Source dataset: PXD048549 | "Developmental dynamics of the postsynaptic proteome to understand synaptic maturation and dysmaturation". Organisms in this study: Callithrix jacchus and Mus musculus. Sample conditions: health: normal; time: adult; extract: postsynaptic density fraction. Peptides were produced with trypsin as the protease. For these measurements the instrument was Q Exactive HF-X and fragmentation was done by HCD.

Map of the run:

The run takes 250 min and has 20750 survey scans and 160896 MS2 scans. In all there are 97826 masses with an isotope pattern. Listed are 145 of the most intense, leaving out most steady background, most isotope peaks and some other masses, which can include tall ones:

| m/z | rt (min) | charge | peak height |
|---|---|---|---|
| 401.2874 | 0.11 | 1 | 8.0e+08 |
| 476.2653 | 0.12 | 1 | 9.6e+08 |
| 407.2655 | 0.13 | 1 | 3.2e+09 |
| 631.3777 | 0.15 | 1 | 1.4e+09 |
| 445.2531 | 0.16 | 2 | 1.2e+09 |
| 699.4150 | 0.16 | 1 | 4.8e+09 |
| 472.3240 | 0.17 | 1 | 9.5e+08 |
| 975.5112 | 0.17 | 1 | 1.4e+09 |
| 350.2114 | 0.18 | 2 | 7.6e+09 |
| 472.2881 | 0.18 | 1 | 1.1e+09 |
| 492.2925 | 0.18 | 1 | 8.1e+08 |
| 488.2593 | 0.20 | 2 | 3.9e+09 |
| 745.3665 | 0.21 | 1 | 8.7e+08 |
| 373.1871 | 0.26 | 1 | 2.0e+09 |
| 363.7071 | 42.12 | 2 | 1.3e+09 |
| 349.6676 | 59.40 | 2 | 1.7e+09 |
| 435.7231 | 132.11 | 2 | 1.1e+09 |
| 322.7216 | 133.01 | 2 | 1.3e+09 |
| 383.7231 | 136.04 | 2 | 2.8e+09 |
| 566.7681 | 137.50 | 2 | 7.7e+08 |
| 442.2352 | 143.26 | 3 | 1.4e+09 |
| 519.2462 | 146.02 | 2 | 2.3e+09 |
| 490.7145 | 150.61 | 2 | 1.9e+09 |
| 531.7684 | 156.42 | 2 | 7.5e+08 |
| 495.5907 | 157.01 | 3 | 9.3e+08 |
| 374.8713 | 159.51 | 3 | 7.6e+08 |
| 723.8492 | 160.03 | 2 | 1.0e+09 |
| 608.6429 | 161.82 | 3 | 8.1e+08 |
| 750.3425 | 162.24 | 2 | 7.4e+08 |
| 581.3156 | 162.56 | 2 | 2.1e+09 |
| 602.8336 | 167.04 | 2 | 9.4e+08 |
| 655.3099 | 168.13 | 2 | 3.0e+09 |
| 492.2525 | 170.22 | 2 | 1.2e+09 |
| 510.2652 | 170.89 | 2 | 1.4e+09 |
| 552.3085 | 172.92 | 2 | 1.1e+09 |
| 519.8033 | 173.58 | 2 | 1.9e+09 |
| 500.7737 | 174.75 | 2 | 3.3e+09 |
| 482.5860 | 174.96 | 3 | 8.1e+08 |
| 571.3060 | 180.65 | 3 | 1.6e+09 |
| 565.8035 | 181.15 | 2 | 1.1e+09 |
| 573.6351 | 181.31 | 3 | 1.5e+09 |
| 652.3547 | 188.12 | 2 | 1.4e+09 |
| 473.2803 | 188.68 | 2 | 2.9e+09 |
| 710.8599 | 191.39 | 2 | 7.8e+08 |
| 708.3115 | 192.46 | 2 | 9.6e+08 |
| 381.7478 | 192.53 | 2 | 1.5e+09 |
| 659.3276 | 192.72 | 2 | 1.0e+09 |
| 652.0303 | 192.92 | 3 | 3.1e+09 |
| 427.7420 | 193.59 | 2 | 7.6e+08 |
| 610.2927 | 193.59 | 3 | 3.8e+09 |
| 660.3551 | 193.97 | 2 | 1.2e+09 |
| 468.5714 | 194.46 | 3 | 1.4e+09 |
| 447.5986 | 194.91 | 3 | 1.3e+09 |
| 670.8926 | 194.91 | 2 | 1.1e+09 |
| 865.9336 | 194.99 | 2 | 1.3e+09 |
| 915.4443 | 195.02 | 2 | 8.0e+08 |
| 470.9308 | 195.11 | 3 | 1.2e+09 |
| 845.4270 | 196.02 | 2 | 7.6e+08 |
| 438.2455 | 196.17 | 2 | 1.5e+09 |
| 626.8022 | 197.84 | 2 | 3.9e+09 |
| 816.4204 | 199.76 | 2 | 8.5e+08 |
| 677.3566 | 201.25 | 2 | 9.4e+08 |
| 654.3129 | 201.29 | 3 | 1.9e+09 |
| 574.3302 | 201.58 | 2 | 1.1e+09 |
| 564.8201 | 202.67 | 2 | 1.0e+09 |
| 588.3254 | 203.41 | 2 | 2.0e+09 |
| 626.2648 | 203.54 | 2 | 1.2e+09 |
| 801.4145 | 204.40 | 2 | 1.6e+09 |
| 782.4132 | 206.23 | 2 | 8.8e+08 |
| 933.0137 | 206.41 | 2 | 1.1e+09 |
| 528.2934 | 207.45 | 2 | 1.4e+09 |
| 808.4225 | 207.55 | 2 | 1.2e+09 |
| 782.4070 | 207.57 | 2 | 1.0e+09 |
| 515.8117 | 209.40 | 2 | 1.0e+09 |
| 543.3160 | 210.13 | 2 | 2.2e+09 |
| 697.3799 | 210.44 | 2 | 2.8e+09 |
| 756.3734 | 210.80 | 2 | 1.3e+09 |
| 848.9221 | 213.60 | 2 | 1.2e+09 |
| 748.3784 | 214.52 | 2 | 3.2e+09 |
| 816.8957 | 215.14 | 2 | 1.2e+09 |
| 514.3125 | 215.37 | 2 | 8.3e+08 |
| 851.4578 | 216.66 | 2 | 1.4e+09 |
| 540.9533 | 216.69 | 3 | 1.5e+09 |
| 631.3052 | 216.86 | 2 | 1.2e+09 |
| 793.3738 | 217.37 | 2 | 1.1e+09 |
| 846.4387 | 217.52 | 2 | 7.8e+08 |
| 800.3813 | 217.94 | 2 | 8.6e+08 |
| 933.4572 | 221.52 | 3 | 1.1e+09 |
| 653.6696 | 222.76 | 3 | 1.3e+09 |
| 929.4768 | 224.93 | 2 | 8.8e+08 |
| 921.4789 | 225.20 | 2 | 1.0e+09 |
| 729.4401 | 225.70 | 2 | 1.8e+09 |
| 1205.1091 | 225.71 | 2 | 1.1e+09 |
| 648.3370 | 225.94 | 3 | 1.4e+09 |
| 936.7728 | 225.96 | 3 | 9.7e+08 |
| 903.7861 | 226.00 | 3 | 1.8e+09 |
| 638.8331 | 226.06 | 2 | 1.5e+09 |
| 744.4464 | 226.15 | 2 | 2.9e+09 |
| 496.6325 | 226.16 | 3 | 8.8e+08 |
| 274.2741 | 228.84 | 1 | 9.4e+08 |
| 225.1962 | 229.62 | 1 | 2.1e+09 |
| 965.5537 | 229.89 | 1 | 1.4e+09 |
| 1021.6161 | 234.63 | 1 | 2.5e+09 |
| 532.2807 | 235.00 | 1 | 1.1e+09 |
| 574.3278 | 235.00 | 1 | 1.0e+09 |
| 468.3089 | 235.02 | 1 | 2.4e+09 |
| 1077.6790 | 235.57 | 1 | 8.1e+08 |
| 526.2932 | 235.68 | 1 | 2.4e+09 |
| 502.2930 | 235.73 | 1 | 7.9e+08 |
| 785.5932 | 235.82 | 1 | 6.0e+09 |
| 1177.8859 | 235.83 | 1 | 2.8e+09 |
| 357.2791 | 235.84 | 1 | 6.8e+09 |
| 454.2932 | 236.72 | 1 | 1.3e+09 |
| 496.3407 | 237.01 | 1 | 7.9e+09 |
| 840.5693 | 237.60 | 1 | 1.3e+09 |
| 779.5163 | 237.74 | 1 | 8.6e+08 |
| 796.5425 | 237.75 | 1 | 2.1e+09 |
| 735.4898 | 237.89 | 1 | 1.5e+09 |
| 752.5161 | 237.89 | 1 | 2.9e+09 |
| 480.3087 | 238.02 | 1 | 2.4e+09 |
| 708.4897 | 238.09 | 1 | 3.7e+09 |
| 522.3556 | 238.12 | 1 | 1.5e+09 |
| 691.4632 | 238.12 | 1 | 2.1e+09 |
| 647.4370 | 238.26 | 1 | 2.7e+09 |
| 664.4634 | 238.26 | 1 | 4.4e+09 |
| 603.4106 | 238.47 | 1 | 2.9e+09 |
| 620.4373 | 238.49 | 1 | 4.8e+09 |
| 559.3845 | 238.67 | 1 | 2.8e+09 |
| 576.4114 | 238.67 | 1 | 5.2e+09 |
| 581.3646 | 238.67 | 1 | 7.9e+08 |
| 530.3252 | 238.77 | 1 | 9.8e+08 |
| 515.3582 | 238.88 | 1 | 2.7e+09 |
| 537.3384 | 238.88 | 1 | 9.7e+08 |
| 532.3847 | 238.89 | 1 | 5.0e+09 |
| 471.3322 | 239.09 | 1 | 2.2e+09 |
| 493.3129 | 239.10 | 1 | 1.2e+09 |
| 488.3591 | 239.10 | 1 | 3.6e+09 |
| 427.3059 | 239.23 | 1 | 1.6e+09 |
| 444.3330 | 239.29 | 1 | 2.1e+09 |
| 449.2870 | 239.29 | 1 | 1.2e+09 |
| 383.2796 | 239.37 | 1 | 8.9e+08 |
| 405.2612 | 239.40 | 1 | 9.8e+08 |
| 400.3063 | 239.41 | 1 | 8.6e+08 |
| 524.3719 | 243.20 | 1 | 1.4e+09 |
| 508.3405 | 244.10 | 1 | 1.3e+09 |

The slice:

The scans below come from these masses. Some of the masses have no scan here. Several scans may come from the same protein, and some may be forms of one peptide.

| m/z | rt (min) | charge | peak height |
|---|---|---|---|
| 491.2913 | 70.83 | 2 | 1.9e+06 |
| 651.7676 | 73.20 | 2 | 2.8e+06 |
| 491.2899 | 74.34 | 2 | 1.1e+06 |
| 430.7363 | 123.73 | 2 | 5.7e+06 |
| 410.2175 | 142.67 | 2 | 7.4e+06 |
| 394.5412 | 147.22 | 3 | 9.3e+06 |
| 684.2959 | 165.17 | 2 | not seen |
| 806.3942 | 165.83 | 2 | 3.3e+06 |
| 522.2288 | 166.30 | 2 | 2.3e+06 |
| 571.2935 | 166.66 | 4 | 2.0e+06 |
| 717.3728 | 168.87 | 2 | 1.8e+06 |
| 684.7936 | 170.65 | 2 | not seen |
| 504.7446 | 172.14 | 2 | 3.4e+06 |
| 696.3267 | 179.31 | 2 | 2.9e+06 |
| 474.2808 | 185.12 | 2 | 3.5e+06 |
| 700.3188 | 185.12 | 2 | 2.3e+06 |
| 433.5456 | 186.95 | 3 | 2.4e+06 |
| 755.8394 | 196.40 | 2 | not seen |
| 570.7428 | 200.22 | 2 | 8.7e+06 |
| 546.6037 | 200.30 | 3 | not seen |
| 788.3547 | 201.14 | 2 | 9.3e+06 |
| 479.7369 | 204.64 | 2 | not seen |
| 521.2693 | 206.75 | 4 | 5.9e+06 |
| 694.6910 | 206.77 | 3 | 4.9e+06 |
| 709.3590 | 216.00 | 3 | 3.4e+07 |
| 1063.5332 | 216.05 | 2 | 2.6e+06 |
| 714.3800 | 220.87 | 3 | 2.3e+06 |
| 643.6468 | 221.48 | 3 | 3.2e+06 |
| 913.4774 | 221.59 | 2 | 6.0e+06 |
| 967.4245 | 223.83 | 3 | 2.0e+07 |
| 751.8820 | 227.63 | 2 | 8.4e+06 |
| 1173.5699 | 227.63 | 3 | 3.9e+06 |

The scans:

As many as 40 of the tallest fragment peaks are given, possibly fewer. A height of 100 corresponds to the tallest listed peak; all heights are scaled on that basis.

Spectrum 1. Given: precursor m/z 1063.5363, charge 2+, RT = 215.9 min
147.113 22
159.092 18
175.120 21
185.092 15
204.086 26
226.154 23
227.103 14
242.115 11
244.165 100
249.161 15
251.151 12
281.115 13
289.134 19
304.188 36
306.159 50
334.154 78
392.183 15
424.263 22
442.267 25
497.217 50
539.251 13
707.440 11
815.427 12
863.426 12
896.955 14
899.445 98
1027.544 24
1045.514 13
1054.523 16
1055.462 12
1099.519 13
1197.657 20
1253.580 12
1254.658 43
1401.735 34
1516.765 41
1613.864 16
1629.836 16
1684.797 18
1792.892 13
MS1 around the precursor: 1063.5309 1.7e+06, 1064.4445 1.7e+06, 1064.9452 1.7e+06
Labelled peaks: 147.113 (y1); 244.165 (y2); 442.267 (y4); 899.445 (y9); 1027.544 (y10); 1197.657 (y12); 1254.658 (y13); 1401.735 (y14); 1516.765 (y15); 1629.836 (y16); 815.427 (y16++); 1792.892 (y17); 896.955 (y17++); 334.154 (b2); 497.217 (b3); 1099.519 (b9); 1684.797 (b15); 226.154 (y2-H2O); 306.159 (a2); 1054.523 (precursor-H2O++); 185.092 (internal PS); 227.103 (internal EP); 242.115 (internal PSG); 392.183 (internal YID); 539.251 (internal FYID); 159.092 (imm W)
Sequence: WFYIDFGGLKPSGSEPTPK
Assignment confidence: firm
Other contenders: none

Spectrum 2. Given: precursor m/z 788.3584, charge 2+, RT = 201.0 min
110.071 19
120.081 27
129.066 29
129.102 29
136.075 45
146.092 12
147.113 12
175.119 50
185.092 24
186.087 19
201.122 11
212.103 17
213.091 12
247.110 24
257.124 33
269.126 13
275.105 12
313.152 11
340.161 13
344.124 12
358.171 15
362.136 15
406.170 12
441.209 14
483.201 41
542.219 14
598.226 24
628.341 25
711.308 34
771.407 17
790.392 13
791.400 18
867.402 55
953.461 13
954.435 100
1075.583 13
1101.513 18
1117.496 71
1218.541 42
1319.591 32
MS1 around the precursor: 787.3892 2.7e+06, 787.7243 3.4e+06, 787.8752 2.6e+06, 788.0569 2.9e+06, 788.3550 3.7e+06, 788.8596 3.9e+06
Labelled peaks: 175.119 (y1); 483.201 (y3); 598.226 (y4); 711.308 (y5); 867.402 (y7); 954.435 (y8); 1117.496 (y9); 1218.541 (y10); 1319.591 (y11); 129.066 (b2); 257.124 (b3); 358.171 (b4); 340.161 (b4-H2O); 441.209 (b5-H2O); 186.087 (internal GQ); 120.081 (imm F); 136.075 (imm Y)
Sequence: AGQTTYSGVIDC(cm)FR
Assignment confidence: firm
Other contenders: none

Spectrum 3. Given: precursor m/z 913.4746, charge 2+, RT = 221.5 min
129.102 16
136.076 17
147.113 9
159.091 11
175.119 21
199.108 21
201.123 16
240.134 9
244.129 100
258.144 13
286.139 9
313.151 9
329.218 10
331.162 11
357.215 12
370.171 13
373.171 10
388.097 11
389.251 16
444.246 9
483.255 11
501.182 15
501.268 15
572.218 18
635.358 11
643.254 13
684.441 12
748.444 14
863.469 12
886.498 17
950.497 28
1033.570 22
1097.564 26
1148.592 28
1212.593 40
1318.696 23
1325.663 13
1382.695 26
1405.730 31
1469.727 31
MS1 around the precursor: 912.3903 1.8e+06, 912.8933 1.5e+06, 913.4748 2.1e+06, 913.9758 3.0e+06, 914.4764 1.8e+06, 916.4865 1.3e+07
Labelled peaks: 175.119 (y1); 389.251 (y3); 635.358 (y5); 748.444 (y6); 863.469 (y7); 950.497 (y8); 1097.564 (y9); 1212.593 (y10); 1325.663 (y11); 1382.695 (y12); 1469.727 (y13); 244.129 (b3); 357.215 (b4); 444.246 (b5); 501.268 (b6); 684.441 (y6-CH4SO); 886.498 (y8-CH4SO); 1033.570 (y9-CH4SO); 1148.592 (y10-CH4SO); 1318.696 (y12-CH4SO); 1405.730 (y13-CH4SO); 483.255 (b6-H2O); 329.218 (a4); 201.123 (internal IS); 240.134 (internal ISG-H2O); 258.144 (internal ISG); 286.139 (internal GLD); 373.171 (internal SGLD)
Sequence: SGVISGLDFSDIM(ox)VTIR
Assignment confidence: firm
Other contenders: none

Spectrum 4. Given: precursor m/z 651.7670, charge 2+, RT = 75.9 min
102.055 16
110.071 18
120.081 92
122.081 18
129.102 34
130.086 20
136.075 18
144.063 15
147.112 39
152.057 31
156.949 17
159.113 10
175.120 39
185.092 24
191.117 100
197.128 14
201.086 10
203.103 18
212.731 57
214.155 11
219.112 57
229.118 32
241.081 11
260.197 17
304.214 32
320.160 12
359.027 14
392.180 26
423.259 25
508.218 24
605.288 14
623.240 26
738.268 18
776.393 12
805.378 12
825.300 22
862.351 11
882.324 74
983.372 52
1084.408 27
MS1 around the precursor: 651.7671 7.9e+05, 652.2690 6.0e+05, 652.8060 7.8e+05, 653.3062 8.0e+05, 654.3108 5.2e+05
Labelled peaks: no assignments
Sequence: no peptide assigned

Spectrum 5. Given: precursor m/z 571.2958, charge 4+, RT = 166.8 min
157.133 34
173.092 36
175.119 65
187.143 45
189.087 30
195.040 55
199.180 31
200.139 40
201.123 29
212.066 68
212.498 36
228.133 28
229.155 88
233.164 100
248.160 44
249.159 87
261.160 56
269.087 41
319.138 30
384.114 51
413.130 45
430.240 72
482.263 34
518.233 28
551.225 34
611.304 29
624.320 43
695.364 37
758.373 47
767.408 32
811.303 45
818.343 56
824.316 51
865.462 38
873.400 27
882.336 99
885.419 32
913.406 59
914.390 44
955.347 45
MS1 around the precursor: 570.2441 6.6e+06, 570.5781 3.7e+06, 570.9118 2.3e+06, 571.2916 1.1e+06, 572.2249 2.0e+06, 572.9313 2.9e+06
Labelled peaks: 175.119 (y1); 430.240 (y4); 624.320 (y6); 695.364 (y7); 865.462 (y9); 249.159 (a2)
Sequence: IYTAALNDRDQGVGLAGHPASR
Assignment confidence: tentative
Other contenders: none

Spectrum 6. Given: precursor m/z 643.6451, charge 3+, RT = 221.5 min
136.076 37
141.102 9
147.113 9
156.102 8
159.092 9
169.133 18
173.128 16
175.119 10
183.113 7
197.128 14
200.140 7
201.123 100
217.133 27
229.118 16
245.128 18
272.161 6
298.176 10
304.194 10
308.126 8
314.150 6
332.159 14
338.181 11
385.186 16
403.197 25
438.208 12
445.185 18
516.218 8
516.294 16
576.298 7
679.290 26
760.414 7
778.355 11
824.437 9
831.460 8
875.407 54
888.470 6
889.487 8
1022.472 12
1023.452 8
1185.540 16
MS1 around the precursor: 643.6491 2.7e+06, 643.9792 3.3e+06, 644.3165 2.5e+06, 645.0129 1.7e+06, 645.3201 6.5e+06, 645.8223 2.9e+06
Labelled peaks: 147.113 (y1); 308.126 (y2); 445.185 (y3); 516.218 (y4); 679.290 (y5); 778.355 (y6); 875.407 (y7); 438.208 (y7++); 1022.472 (y8); 1185.540 (y9); 229.118 (b2); 201.123 (a2); 298.176 (a3); 169.133 (internal PV-CO); 197.128 (internal PV); 217.133 (internal PF-CO); 245.128 (internal PF); 272.161 (internal SAI); 314.150 (internal PFS-H2O); 332.159 (internal PFS); 403.197 (internal PFSA); 136.076 (imm Y)
Sequence: DIPFSAIYFPVYAHC(cm)K
Assignment confidence: firm
Other contenders: none

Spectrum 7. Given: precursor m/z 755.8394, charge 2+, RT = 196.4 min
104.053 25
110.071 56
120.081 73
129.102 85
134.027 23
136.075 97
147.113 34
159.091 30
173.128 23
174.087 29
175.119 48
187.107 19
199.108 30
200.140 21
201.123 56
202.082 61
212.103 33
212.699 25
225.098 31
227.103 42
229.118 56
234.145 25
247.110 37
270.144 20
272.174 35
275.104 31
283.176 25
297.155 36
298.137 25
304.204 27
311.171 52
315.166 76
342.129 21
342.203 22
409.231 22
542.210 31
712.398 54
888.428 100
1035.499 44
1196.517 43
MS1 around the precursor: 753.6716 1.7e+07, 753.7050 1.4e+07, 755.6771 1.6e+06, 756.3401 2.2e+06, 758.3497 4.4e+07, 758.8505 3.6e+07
Labelled peaks: 147.113 (y1); 234.145 (y2); 888.428 (y8); 1035.499 (y9); 1196.517 (y10); 202.082 (b2); 315.166 (b3); 129.102 (y1-H2O); 297.155 (b3-H2O); 298.137 (b3-NH3); 174.087 (a2); 342.129 (internal PED); 542.210 (internal PEDAE); 120.081 (imm F)
Sequence: NSLC(cm)FPEDAEISK
Assignment confidence: firm
Other contenders: none

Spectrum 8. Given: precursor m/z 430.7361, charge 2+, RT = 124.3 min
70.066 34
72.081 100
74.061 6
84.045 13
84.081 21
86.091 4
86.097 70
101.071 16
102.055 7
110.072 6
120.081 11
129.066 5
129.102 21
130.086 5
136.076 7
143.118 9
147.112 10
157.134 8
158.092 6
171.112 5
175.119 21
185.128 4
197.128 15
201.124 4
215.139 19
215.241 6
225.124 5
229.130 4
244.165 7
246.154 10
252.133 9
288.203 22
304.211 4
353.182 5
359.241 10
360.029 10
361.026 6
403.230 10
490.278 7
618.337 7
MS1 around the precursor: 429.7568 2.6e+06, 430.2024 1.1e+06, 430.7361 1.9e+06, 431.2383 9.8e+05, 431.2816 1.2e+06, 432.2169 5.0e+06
Labelled peaks: 175.119 (y1); 246.154 (y2); 359.241 (y3); 490.278 (y4); 618.337 (y5); 158.092 (y1-NH3); 229.130 (y2-NH3); 225.124 (b2-H2O); 353.182 (b3-H2O); 102.055 (a1); 215.139 (a2); 84.045 (imm E-H2O); 86.097 (imm L/I); 101.071 (imm Q)
Sequence: EIQMLAR
Assignment confidence: good
Other contenders: none

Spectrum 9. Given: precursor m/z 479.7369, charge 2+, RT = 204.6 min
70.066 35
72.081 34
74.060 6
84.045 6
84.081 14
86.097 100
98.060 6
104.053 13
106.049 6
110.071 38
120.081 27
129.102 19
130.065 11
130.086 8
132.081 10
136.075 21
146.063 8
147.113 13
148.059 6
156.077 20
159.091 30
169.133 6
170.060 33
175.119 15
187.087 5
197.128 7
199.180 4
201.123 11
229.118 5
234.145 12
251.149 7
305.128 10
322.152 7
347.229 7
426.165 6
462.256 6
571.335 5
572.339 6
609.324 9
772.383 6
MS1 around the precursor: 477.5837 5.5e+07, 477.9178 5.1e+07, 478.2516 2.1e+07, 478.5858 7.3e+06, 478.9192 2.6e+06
Labelled peaks: 147.113 (y1); 234.145 (y2); 347.229 (y3); 462.256 (y4); 609.324 (y5); 772.383 (y6); 129.102 (y1-H2O); 130.086 (y1-NH3); 322.152 (a2); 201.123 (internal LS); 229.118 (internal DL); 426.165 (internal YFD); 84.081 (imm K-NH3); 86.097 (imm L/I); 120.081 (imm F); 136.075 (imm Y); 159.091 (imm W)
Sequence: WYFDLSK
Assignment confidence: firm
Other contenders: none

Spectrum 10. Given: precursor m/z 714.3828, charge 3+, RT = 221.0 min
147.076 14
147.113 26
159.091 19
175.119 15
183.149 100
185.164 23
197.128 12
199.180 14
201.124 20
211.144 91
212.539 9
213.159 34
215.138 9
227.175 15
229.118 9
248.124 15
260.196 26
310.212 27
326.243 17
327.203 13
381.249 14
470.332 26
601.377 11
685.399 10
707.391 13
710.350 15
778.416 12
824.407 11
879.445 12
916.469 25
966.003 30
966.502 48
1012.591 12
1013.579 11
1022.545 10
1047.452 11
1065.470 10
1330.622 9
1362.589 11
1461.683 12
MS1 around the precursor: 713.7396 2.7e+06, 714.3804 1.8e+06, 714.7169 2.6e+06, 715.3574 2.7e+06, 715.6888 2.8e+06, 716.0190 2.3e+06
Labelled peaks: 147.113 (y1); 260.196 (y2); 470.332 (y4); 601.377 (y5); 710.350 (y12++); 824.407 (y14++); 916.469 (y16++); 966.003 (y17++); 1022.545 (y18++); 211.144 (b2); 310.212 (b3); 381.249 (b4); 183.149 (a2); 185.164 (internal LV-CO); 199.180 (internal LL-CO); 201.124 (internal TV); 213.159 (internal LV); 227.175 (internal LL); 229.118 (internal LD); 966.502 (y17++ isotope)
Sequence: PLVALLDGRDC(cm)TVEMPILK
Assignment confidence: firm
Other contenders: none

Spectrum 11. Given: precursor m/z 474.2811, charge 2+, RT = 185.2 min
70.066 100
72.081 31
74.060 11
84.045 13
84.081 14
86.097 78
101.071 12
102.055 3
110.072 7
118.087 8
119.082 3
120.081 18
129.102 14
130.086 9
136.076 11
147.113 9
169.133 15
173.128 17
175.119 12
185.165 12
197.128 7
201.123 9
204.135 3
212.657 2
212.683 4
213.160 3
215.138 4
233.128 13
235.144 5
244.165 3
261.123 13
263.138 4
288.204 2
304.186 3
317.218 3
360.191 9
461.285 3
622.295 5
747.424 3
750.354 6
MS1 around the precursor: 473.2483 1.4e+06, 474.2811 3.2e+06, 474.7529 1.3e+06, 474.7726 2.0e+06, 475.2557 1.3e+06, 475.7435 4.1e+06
Labelled peaks: no assignments
Sequence: unassigned

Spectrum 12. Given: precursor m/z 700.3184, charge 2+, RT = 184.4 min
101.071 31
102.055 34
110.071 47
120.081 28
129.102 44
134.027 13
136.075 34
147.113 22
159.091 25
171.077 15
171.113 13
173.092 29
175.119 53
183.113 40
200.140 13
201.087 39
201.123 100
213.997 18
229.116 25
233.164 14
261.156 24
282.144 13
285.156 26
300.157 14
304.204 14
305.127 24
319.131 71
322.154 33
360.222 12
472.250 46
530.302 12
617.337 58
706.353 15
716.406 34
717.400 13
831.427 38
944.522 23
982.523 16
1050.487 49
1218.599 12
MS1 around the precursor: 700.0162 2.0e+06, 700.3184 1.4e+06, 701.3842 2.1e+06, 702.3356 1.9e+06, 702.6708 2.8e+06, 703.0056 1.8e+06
Labelled peaks: 175.119 (y1); 706.353 (y6); 1050.487 (y9); 322.154 (a2); 101.071 (imm Q); 102.055 (imm E); 136.075 (imm Y); 159.091 (imm W)
Sequence: WYSEQASIEMR
Assignment confidence: speculative
Other contenders: WYSEQASLEMR (speculative)

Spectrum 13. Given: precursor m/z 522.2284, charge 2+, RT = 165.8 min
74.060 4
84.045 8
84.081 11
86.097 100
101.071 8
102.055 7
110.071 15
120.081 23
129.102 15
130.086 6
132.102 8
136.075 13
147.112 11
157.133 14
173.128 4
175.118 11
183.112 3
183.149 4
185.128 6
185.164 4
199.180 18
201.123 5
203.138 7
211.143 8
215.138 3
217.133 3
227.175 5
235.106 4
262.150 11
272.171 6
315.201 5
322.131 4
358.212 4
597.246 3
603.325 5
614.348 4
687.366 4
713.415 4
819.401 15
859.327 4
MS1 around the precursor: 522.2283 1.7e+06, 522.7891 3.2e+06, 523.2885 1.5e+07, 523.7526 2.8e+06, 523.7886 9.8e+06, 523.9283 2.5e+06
Labelled peaks: 147.112 (y1); 597.246 (y5); 859.327 (y7); 185.128 (b2); 129.102 (y1-H2O); 130.086 (y1-NH3); 157.133 (a2); 74.060 (imm T); 84.081 (imm K-NH3); 86.097 (imm L/I); 120.081 (imm F)
Sequence: LADFGTC(cm)MK
Assignment confidence: good
Other contenders: none

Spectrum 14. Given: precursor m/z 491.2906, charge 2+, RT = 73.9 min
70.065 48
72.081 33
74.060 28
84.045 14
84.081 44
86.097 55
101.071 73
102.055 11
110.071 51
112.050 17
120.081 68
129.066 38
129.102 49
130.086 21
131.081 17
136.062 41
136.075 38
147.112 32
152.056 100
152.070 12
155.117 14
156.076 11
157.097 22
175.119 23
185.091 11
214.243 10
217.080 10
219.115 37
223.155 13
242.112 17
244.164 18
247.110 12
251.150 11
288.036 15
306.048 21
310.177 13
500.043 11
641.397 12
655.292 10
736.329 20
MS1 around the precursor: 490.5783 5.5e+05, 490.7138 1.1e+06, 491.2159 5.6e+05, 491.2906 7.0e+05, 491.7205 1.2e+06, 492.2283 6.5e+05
Labelled peaks: 147.112 (y1); 244.164 (y2); 641.397 (y6); 185.091 (b2); 242.112 (b3); 129.102 (y1-H2O); 130.086 (y1-NH3); 157.097 (a2); 70.065 (imm P); 72.081 (imm V); 84.045 (imm Q-NH3); 84.081 (imm K-NH3); 101.071 (imm Q)
Sequence: SPGVAVVQPK
Assignment confidence: firm
Other contenders: none

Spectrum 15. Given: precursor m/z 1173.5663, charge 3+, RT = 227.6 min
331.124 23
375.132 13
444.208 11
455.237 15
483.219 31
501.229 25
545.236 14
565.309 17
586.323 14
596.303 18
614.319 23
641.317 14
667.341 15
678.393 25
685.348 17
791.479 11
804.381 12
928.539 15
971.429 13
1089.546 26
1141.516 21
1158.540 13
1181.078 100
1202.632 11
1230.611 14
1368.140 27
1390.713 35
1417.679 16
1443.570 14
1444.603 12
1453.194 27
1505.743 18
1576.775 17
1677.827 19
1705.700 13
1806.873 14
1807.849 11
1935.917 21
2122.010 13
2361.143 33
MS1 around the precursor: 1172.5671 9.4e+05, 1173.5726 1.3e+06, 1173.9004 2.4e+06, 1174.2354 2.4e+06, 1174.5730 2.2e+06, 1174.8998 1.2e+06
Labelled peaks: 565.309 (y4); 678.393 (y5); 791.479 (y6); 928.539 (y7); 1089.546 (y8); 1202.632 (y9); 1390.713 (y11); 1505.743 (y12); 1576.775 (y13); 1677.827 (y14); 1806.873 (y15); 1935.917 (y16); 2122.010 (y18); 2361.143 (y21); 1181.078 (y21++); 1230.611 (y22++); 1368.140 (y24++); 1417.679 (y25++); 1453.194 (y26++); 331.124 (b4); 444.208 (b5); 501.229 (b6); 614.319 (b7); 685.348 (b8); 1158.540 (b12); 483.219 (b6-H2O); 596.303 (b7-H2O); 667.341 (b8-H2O); 1141.516 (b12-NH3); 586.323 (a7); 375.132 (internal VC(cm)N)
Sequence: SAGDLGIAVC(cm)NVPAASVEETADSTLC(cm)HILNLYR
Assignment confidence: firm
Other contenders: none

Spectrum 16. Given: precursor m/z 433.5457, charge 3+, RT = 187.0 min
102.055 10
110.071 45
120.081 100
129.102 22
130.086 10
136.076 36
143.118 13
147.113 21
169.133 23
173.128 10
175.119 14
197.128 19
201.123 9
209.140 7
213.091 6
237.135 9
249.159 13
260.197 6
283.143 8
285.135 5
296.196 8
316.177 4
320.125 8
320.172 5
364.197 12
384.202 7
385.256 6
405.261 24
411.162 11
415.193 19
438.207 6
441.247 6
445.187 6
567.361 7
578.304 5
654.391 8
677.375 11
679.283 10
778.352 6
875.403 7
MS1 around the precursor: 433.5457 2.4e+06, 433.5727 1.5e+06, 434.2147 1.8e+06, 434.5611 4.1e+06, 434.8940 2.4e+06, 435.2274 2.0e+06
Compared with scan 6, this peptide measures about 630.30 Da lighter. The peaks in common include scan 6's y1, y3, y5, y6, y7 and y7++.
Labelled peaks: 147.113 (y1); 445.187 (y3); 679.283 (y5); 778.352 (y6); 875.403 (y7); 438.207 (y7++); 129.102 (y1-H2O); 130.086 (y1-NH3); 249.159 (a2); 169.133 (internal PV-CO); 197.128 (internal PV); 110.071 (imm H); 120.081 (imm F); 136.076 (imm Y)
Sequence: IYFPVYAHC(cm)K
Assignment confidence: good
Other contenders: none

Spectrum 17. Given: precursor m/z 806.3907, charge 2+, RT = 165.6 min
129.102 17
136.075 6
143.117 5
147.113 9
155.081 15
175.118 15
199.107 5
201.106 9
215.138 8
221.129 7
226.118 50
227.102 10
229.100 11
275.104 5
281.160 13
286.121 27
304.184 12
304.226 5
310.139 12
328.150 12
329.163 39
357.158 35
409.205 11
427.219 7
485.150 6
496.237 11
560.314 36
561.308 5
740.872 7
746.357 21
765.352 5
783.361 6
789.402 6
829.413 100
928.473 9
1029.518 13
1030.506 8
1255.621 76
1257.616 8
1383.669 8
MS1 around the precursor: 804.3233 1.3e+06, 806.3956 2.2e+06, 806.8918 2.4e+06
Labelled peaks: 175.118 (y1); 560.314 (y6); 829.413 (y9); 928.473 (y10); 1029.518 (y11); 1255.621 (y13); 1383.669 (y15); 740.872 (y16++); 229.100 (b2); 286.121 (b3); 357.158 (b4); 783.361 (b8); 765.352 (b8-H2O); 201.106 (a2); 329.163 (a4); 155.081 (internal PG); 199.107 (internal PE-CO); 226.118 (internal PGA); 227.102 (internal PE); 310.139 (internal PET-H2O); 328.150 (internal PET); 427.219 (internal PETV)
Sequence: MPGAPETVPGDGAVASR
Assignment confidence: firm
Other contenders: none

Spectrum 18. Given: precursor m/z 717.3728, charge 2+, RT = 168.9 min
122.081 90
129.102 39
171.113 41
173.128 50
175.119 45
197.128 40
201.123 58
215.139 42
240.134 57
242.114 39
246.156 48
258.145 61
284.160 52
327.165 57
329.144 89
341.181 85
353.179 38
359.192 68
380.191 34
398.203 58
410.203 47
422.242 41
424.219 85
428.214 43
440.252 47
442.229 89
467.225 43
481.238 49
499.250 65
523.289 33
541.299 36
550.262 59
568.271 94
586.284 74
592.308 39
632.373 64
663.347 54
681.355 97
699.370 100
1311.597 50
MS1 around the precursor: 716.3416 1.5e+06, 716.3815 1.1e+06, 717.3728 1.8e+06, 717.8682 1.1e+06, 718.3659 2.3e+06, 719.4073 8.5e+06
Labelled peaks: 175.119 (y1); 632.373 (y6)
Sequence: VNSGDTEVGSSLLR
Assignment confidence: tentative
Other contenders: none

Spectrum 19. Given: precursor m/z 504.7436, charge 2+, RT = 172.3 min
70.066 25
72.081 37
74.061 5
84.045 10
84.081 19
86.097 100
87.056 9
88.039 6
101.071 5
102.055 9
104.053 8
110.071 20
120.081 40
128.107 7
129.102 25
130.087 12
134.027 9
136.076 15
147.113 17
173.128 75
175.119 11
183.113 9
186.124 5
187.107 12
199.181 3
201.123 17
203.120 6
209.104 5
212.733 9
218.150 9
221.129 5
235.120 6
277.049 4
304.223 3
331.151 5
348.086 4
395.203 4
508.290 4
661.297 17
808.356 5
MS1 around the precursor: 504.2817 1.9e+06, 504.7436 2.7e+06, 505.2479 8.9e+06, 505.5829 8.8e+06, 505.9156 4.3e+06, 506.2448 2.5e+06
Labelled peaks: 175.119 (y1); 661.297 (y5); 331.151 (y5++); 201.123 (b2); 183.113 (b2-H2O); 173.128 (a2); 70.066 (imm P); 72.081 (imm V); 74.061 (imm T); 84.045 (imm E-H2O); 102.055 (imm E); 120.081 (imm F)
Sequence: VTFPEC(cm)VR
Assignment confidence: good
Other contenders: none

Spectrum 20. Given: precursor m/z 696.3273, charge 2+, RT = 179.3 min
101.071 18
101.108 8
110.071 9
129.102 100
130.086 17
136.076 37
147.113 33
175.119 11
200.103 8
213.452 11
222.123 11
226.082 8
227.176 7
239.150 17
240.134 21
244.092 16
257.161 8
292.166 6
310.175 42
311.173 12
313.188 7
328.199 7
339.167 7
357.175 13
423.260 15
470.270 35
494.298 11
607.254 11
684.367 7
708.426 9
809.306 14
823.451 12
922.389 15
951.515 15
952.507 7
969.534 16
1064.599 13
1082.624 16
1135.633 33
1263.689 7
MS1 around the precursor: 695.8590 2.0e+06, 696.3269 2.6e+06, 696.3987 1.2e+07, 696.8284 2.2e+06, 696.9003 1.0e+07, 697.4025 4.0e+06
Labelled peaks: 175.119 (y1); 607.254 (y5); 809.306 (y7); 922.389 (y8); 244.092 (b2); 357.175 (b3); 226.082 (b2-H2O); 339.167 (b3-H2O)
Sequence: ENLLLSDSPSC(cm)R
Assignment confidence: firm
Other contenders: none

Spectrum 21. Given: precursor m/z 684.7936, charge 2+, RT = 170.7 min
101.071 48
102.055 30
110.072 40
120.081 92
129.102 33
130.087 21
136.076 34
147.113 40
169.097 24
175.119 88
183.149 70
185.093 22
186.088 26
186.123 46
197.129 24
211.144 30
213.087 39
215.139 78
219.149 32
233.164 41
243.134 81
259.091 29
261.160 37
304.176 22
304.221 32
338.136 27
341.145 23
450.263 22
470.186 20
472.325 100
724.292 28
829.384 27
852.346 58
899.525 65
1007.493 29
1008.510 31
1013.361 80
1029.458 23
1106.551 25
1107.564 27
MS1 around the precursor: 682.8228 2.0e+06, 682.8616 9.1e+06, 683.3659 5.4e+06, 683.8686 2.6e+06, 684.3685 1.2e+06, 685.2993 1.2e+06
Labelled peaks: 175.119 (y1); 724.292 (y6); 852.346 (y8); 1013.361 (y9); 243.134 (b2); 102.055 (a1); 215.139 (a2)
Sequence: ELIC(cm)GAC(cm)SDVSR
Assignment confidence: good
Other contenders: none

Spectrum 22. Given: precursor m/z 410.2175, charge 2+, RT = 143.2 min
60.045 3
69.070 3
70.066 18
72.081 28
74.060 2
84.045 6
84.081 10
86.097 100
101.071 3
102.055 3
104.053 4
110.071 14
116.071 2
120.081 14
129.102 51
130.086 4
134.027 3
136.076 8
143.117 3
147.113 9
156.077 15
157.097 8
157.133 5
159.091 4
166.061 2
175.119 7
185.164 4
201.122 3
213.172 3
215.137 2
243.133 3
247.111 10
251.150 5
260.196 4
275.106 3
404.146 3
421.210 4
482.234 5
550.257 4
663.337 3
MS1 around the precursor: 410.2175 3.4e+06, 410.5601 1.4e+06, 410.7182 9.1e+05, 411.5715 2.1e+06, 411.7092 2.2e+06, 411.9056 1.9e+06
Labelled peaks: 147.113 (y1); 260.196 (y2); 421.210 (y3); 550.257 (y4); 663.337 (y5); 157.097 (b2); 130.086 (y1-NH3); 129.102 (a2); 215.137 (internal IE-CO); 243.133 (internal IE); 247.111 (internal C(cm)L-CO); 275.106 (internal C(cm)L); 404.146 (internal IEC(cm)); 72.081 (imm V); 84.045 (imm E-H2O); 84.081 (imm K-NH3); 86.097 (imm L/I); 102.055 (imm E)
Sequence: GVIEC(cm)LK
Assignment confidence: firm
Other contenders: none

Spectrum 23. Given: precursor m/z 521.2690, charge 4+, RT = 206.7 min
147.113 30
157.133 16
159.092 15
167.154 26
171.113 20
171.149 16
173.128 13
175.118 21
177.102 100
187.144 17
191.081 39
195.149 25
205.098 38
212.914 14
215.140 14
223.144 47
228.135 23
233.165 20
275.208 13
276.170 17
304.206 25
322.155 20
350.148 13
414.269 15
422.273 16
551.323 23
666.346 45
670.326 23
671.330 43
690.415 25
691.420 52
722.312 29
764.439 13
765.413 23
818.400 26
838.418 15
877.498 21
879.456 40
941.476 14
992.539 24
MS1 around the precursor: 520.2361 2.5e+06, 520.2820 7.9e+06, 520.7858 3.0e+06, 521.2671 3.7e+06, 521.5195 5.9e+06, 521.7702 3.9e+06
Labelled peaks: 147.113 (y1); 275.208 (y2); 422.273 (y3); 551.323 (y4); 666.346 (y5); 765.413 (y6); 879.456 (y7); 992.539 (y8); 205.098 (b2); 722.312 (b6); 177.102 (a2)
Sequence: GFLKDC(cm)PTGILNVDEFKK
Assignment confidence: firm
Other contenders: none

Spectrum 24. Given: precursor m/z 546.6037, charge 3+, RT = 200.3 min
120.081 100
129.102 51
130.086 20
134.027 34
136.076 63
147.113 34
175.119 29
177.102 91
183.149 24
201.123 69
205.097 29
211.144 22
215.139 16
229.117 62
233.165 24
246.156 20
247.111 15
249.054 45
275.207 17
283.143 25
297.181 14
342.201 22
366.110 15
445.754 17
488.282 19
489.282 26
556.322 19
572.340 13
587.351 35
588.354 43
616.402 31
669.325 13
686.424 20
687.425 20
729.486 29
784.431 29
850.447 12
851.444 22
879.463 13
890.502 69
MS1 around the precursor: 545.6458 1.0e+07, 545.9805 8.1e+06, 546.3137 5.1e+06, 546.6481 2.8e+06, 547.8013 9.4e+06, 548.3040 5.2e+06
Labelled peaks: 147.113 (y1); 275.207 (y2); 879.463 (y7); 129.102 (y1-H2O); 130.086 (y1-NH3); 249.054 (a2); 120.081 (imm F)
Sequence: DC(cm)PTGILNVDEFKK via the M+1 peak
Assignment confidence: tentative
Other contenders: none

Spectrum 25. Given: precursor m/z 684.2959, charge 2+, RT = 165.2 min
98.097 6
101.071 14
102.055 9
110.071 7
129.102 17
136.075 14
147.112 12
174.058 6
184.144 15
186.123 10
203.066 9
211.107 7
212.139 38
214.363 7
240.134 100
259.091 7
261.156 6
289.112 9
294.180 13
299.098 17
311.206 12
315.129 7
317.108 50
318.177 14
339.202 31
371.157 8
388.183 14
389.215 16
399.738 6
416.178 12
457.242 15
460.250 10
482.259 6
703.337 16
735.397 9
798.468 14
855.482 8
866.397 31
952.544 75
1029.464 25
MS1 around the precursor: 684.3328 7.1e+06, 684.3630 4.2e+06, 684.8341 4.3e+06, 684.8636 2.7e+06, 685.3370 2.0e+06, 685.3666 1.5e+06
Labelled peaks: 147.112 (y1); 174.058 (b1); 129.102 (y1-H2O); 101.071 (imm Q); 102.055 (imm E)
Sequence: (ac)-MEEAC(cm)QVQTTK
Assignment confidence: tentative
Other contenders: none
Probable co-eluting peptide: DSNVPGPPSSIVAK, charge 2, m/z 684.36; its peaks: 203.066 (b2); 317.108 (b3); 416.178 (b4); 798.468 (y8); 952.544 (y10)

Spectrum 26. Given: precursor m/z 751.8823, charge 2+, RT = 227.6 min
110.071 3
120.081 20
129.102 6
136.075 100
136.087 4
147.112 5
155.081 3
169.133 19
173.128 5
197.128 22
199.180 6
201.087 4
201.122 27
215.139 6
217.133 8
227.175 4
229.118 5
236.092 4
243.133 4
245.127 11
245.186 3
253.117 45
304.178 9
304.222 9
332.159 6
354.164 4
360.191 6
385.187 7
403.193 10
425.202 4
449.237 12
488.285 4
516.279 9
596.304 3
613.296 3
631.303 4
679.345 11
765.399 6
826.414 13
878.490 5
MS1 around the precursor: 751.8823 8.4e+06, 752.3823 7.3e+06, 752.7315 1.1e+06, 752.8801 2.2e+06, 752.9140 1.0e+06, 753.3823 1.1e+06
Relative to scan 6, the neutral mass is about 426.16 Da lighter. The peaks in common include scan 6's b2. Moved by the same mass: that scan's y7 to 449.237 (y4 here), y8 to 596.304 (y5 here).
Labelled peaks: 253.117 (y2); 449.237 (y4); 596.304 (y5); 229.118 (b2); 631.303 (b6); 613.296 (b6-H2O); 201.122 (a2); 169.133 (internal PV-CO); 197.128 (internal PV); 217.133 (internal PF-CO); 245.127 (internal PF); 332.159 (internal PFS); 360.191 (internal PVY); 403.193 (internal PFSA); 516.279 (internal PFSAI); 679.345 (internal PFSAIY); 120.081 (imm F); 136.075 (imm Y)
Sequence: DIPFSAIYFPVYA
Assignment confidence: good
Other contenders: none

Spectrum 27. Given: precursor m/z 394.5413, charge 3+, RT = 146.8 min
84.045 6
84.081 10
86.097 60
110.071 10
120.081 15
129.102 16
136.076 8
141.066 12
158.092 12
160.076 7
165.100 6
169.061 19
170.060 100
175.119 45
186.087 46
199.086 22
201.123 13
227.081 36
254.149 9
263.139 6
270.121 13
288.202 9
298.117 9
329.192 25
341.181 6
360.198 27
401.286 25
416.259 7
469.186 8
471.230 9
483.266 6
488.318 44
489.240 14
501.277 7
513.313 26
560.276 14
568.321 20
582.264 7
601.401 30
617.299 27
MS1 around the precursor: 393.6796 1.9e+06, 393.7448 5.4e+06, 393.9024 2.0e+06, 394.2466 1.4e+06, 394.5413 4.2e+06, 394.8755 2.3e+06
Labelled peaks: 175.119 (y1); 329.192 (y3); 165.100 (y3++); 501.277 (y5); 469.186 (b4); 582.264 (b5); 158.092 (y1-NH3); 483.266 (y5-H2O); 86.097 (imm L/I); 110.071 (imm H)
Sequence: GC(cm)HLLVATPGR
Assignment confidence: firm
Other contenders: none

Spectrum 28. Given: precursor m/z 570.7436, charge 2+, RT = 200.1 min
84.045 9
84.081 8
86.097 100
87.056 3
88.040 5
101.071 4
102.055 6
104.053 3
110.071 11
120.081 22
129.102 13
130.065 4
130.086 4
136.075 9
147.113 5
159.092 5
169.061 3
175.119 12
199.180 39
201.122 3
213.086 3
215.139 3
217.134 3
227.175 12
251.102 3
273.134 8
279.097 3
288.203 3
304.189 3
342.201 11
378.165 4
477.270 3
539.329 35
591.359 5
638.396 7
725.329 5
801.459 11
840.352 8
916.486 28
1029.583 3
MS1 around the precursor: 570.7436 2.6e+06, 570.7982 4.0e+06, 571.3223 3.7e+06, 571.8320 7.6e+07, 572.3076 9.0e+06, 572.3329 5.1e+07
Labelled peaks: 175.119 (y1); 288.203 (y2); 725.329 (y5); 840.352 (y6); 87.056 (a1); 273.134 (a2); 84.045 (imm E-H2O); 86.097 (imm L/I); 88.040 (imm D); 102.055 (imm E); 120.081 (imm F); 159.092 (imm W)
Sequence: NWDC(cm)EFIR
Assignment confidence: tentative
Other contenders: none

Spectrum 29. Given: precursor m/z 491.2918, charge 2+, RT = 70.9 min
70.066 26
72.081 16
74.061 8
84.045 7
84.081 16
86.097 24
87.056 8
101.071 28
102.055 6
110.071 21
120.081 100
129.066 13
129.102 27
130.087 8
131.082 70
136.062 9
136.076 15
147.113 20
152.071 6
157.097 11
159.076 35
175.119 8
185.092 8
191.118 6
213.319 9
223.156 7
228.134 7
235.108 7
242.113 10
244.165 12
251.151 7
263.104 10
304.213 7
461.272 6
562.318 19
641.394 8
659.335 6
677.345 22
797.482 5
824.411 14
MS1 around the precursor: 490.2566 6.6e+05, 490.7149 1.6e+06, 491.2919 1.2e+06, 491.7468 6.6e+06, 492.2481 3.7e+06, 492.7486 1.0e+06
The same precursor as scan 14, but 3 min earlier. Shared peaks include scan 14's b2, b3, y1, y2 and y6.
Labelled peaks: 147.113 (y1); 244.165 (y2); 641.394 (y6); 797.482 (y8); 185.092 (b2); 242.113 (b3); 129.102 (y1-H2O); 130.087 (y1-NH3); 157.097 (a2); 70.066 (imm P); 72.081 (imm V); 84.045 (imm Q-NH3); 84.081 (imm K-NH3); 101.071 (imm Q)
Sequence: SPGVAVVQPK
Assignment confidence: firm
Other contenders: none

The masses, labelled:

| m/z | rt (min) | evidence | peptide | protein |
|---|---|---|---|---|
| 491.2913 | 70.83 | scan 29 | SPGVAVVQPK | SLC25A12 |
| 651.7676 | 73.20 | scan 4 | unassigned | - |
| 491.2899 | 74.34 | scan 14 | SPGVAVVQPK | SLC25A12 |
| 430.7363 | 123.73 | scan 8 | EIQMLAR | DDX3X (or a close relative) |
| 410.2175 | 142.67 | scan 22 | GVIEC(cm)LK | IDH3B |
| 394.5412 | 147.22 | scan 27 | GC(cm)HLLVATPGR | DDX3X (or a close relative) |
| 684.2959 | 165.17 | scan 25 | (ac)-MEEAC(cm)QVQTTK (uncertain) | SLC25A12, if the peptide is right |
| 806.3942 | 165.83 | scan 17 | MPGAPETVPGDGAVASR | ROCK2 |
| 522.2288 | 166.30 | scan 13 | LADFGTC(cm)MK | ROCK2 (or a close relative) |
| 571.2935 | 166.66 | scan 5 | IYTAALNDRDQGVGLAGHPASR (uncertain) | MYCBP2, if the peptide is right |
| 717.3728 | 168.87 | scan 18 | VNSGDTEVGSSLLR (uncertain) | MYCBP2, if the peptide is right |
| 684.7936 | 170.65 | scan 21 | ELIC(cm)GAC(cm)SDVSR | MYCBP2 |
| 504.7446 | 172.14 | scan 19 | VTFPEC(cm)VR | MYCBP2 |
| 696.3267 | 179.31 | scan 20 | ENLLLSDSPSC(cm)R | ROCK2 |
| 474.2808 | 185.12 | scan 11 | unassigned | - |
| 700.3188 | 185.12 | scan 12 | WYSEQASIEMR (only a guess) | Ctbp1 (or a close relative), if the peptide is right |
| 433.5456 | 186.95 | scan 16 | IYFPVYAHC(cm)K | SLC25A12 |
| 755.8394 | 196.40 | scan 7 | NSLC(cm)FPEDAEISK | ROCK2 |
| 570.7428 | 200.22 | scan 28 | NWDC(cm)EFIR (uncertain) | SLC25A12, if the peptide is right |
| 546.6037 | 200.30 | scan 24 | DC(cm)PTGILNVDEFKK via the M+1 peak (uncertain) | Hpca, if the peptide is right |
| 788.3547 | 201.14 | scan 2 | AGQTTYSGVIDC(cm)FR | SLC25A12 |
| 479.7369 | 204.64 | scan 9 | WYFDLSK | APLP2 |
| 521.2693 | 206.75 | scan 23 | GFLKDC(cm)PTGILNVDEFKK | Hpca |
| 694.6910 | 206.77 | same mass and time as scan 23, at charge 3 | GFLKDC(cm)PTGILNVDEFKK | Hpca |
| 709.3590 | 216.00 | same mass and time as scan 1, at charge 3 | WFYIDFGGLKPSGSEPTPK | SLC25A12 |
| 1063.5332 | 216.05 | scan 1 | WFYIDFGGLKPSGSEPTPK | SLC25A12 |
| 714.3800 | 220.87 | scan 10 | PLVALLDGRDC(cm)TVEMPILK | Ctbp1 (or a close relative) |
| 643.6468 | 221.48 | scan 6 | DIPFSAIYFPVYAHC(cm)K | SLC25A12 |
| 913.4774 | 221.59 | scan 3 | SGVISGLDFSDIM(ox)VTIR | SLC25A12 |
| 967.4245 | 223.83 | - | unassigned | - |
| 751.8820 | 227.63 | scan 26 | DIPFSAIYFPVYA | SLC25A12 |
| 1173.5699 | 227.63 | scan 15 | SAGDLGIAVC(cm)NVPAASVEETADSTLC(cm)HILNLYR | Ctbp1 |

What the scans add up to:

- Scans 1, 2, 3, 6, 14, 16, 26 and 29: 7 peptides of Solute carrier family 25 member 12 (SLC25A12, A0A8I3WT12). These scans cover residues 176-192, 493-508, 554-567, 606-624 and 664-673 of its 680 residues. Scans 25 and 28 may belong here too.
- Scans 7, 13, 17 and 20: 4 peptides of Rho-associated protein kinase 2 (ROCK2, A0A8I3WZ25). These scans cover residues 10-26, 230-238, 311-323 and 418-429 of its 1445 residues. 1 of the peptides could also come from a close relative.
- Scans 8 and 27: 2 peptides of RNA helicase (DDX3X, H9KY92). These scans cover residues 316-326 and 388-394 of its 730 residues. Each could also come from a close relative.
- Scans 10 and 15: 2 peptides of C-terminal-binding protein 1 (Ctbp1, O88712, Mus musculus). These scans cover residues 28-46 and 109-141 of its 441 residues. 1 of the peptides could also come from a close relative. Scan 12 may belong here too.
- Scans 19 and 21: 2 peptides of E3 ubiquitin-protein ligase MYCBP2 (MYCBP2, F7DD28). These scans cover residues 2038-2045 and 4571-4582 of its 4677 residues. Scans 5 and 18 may belong here too.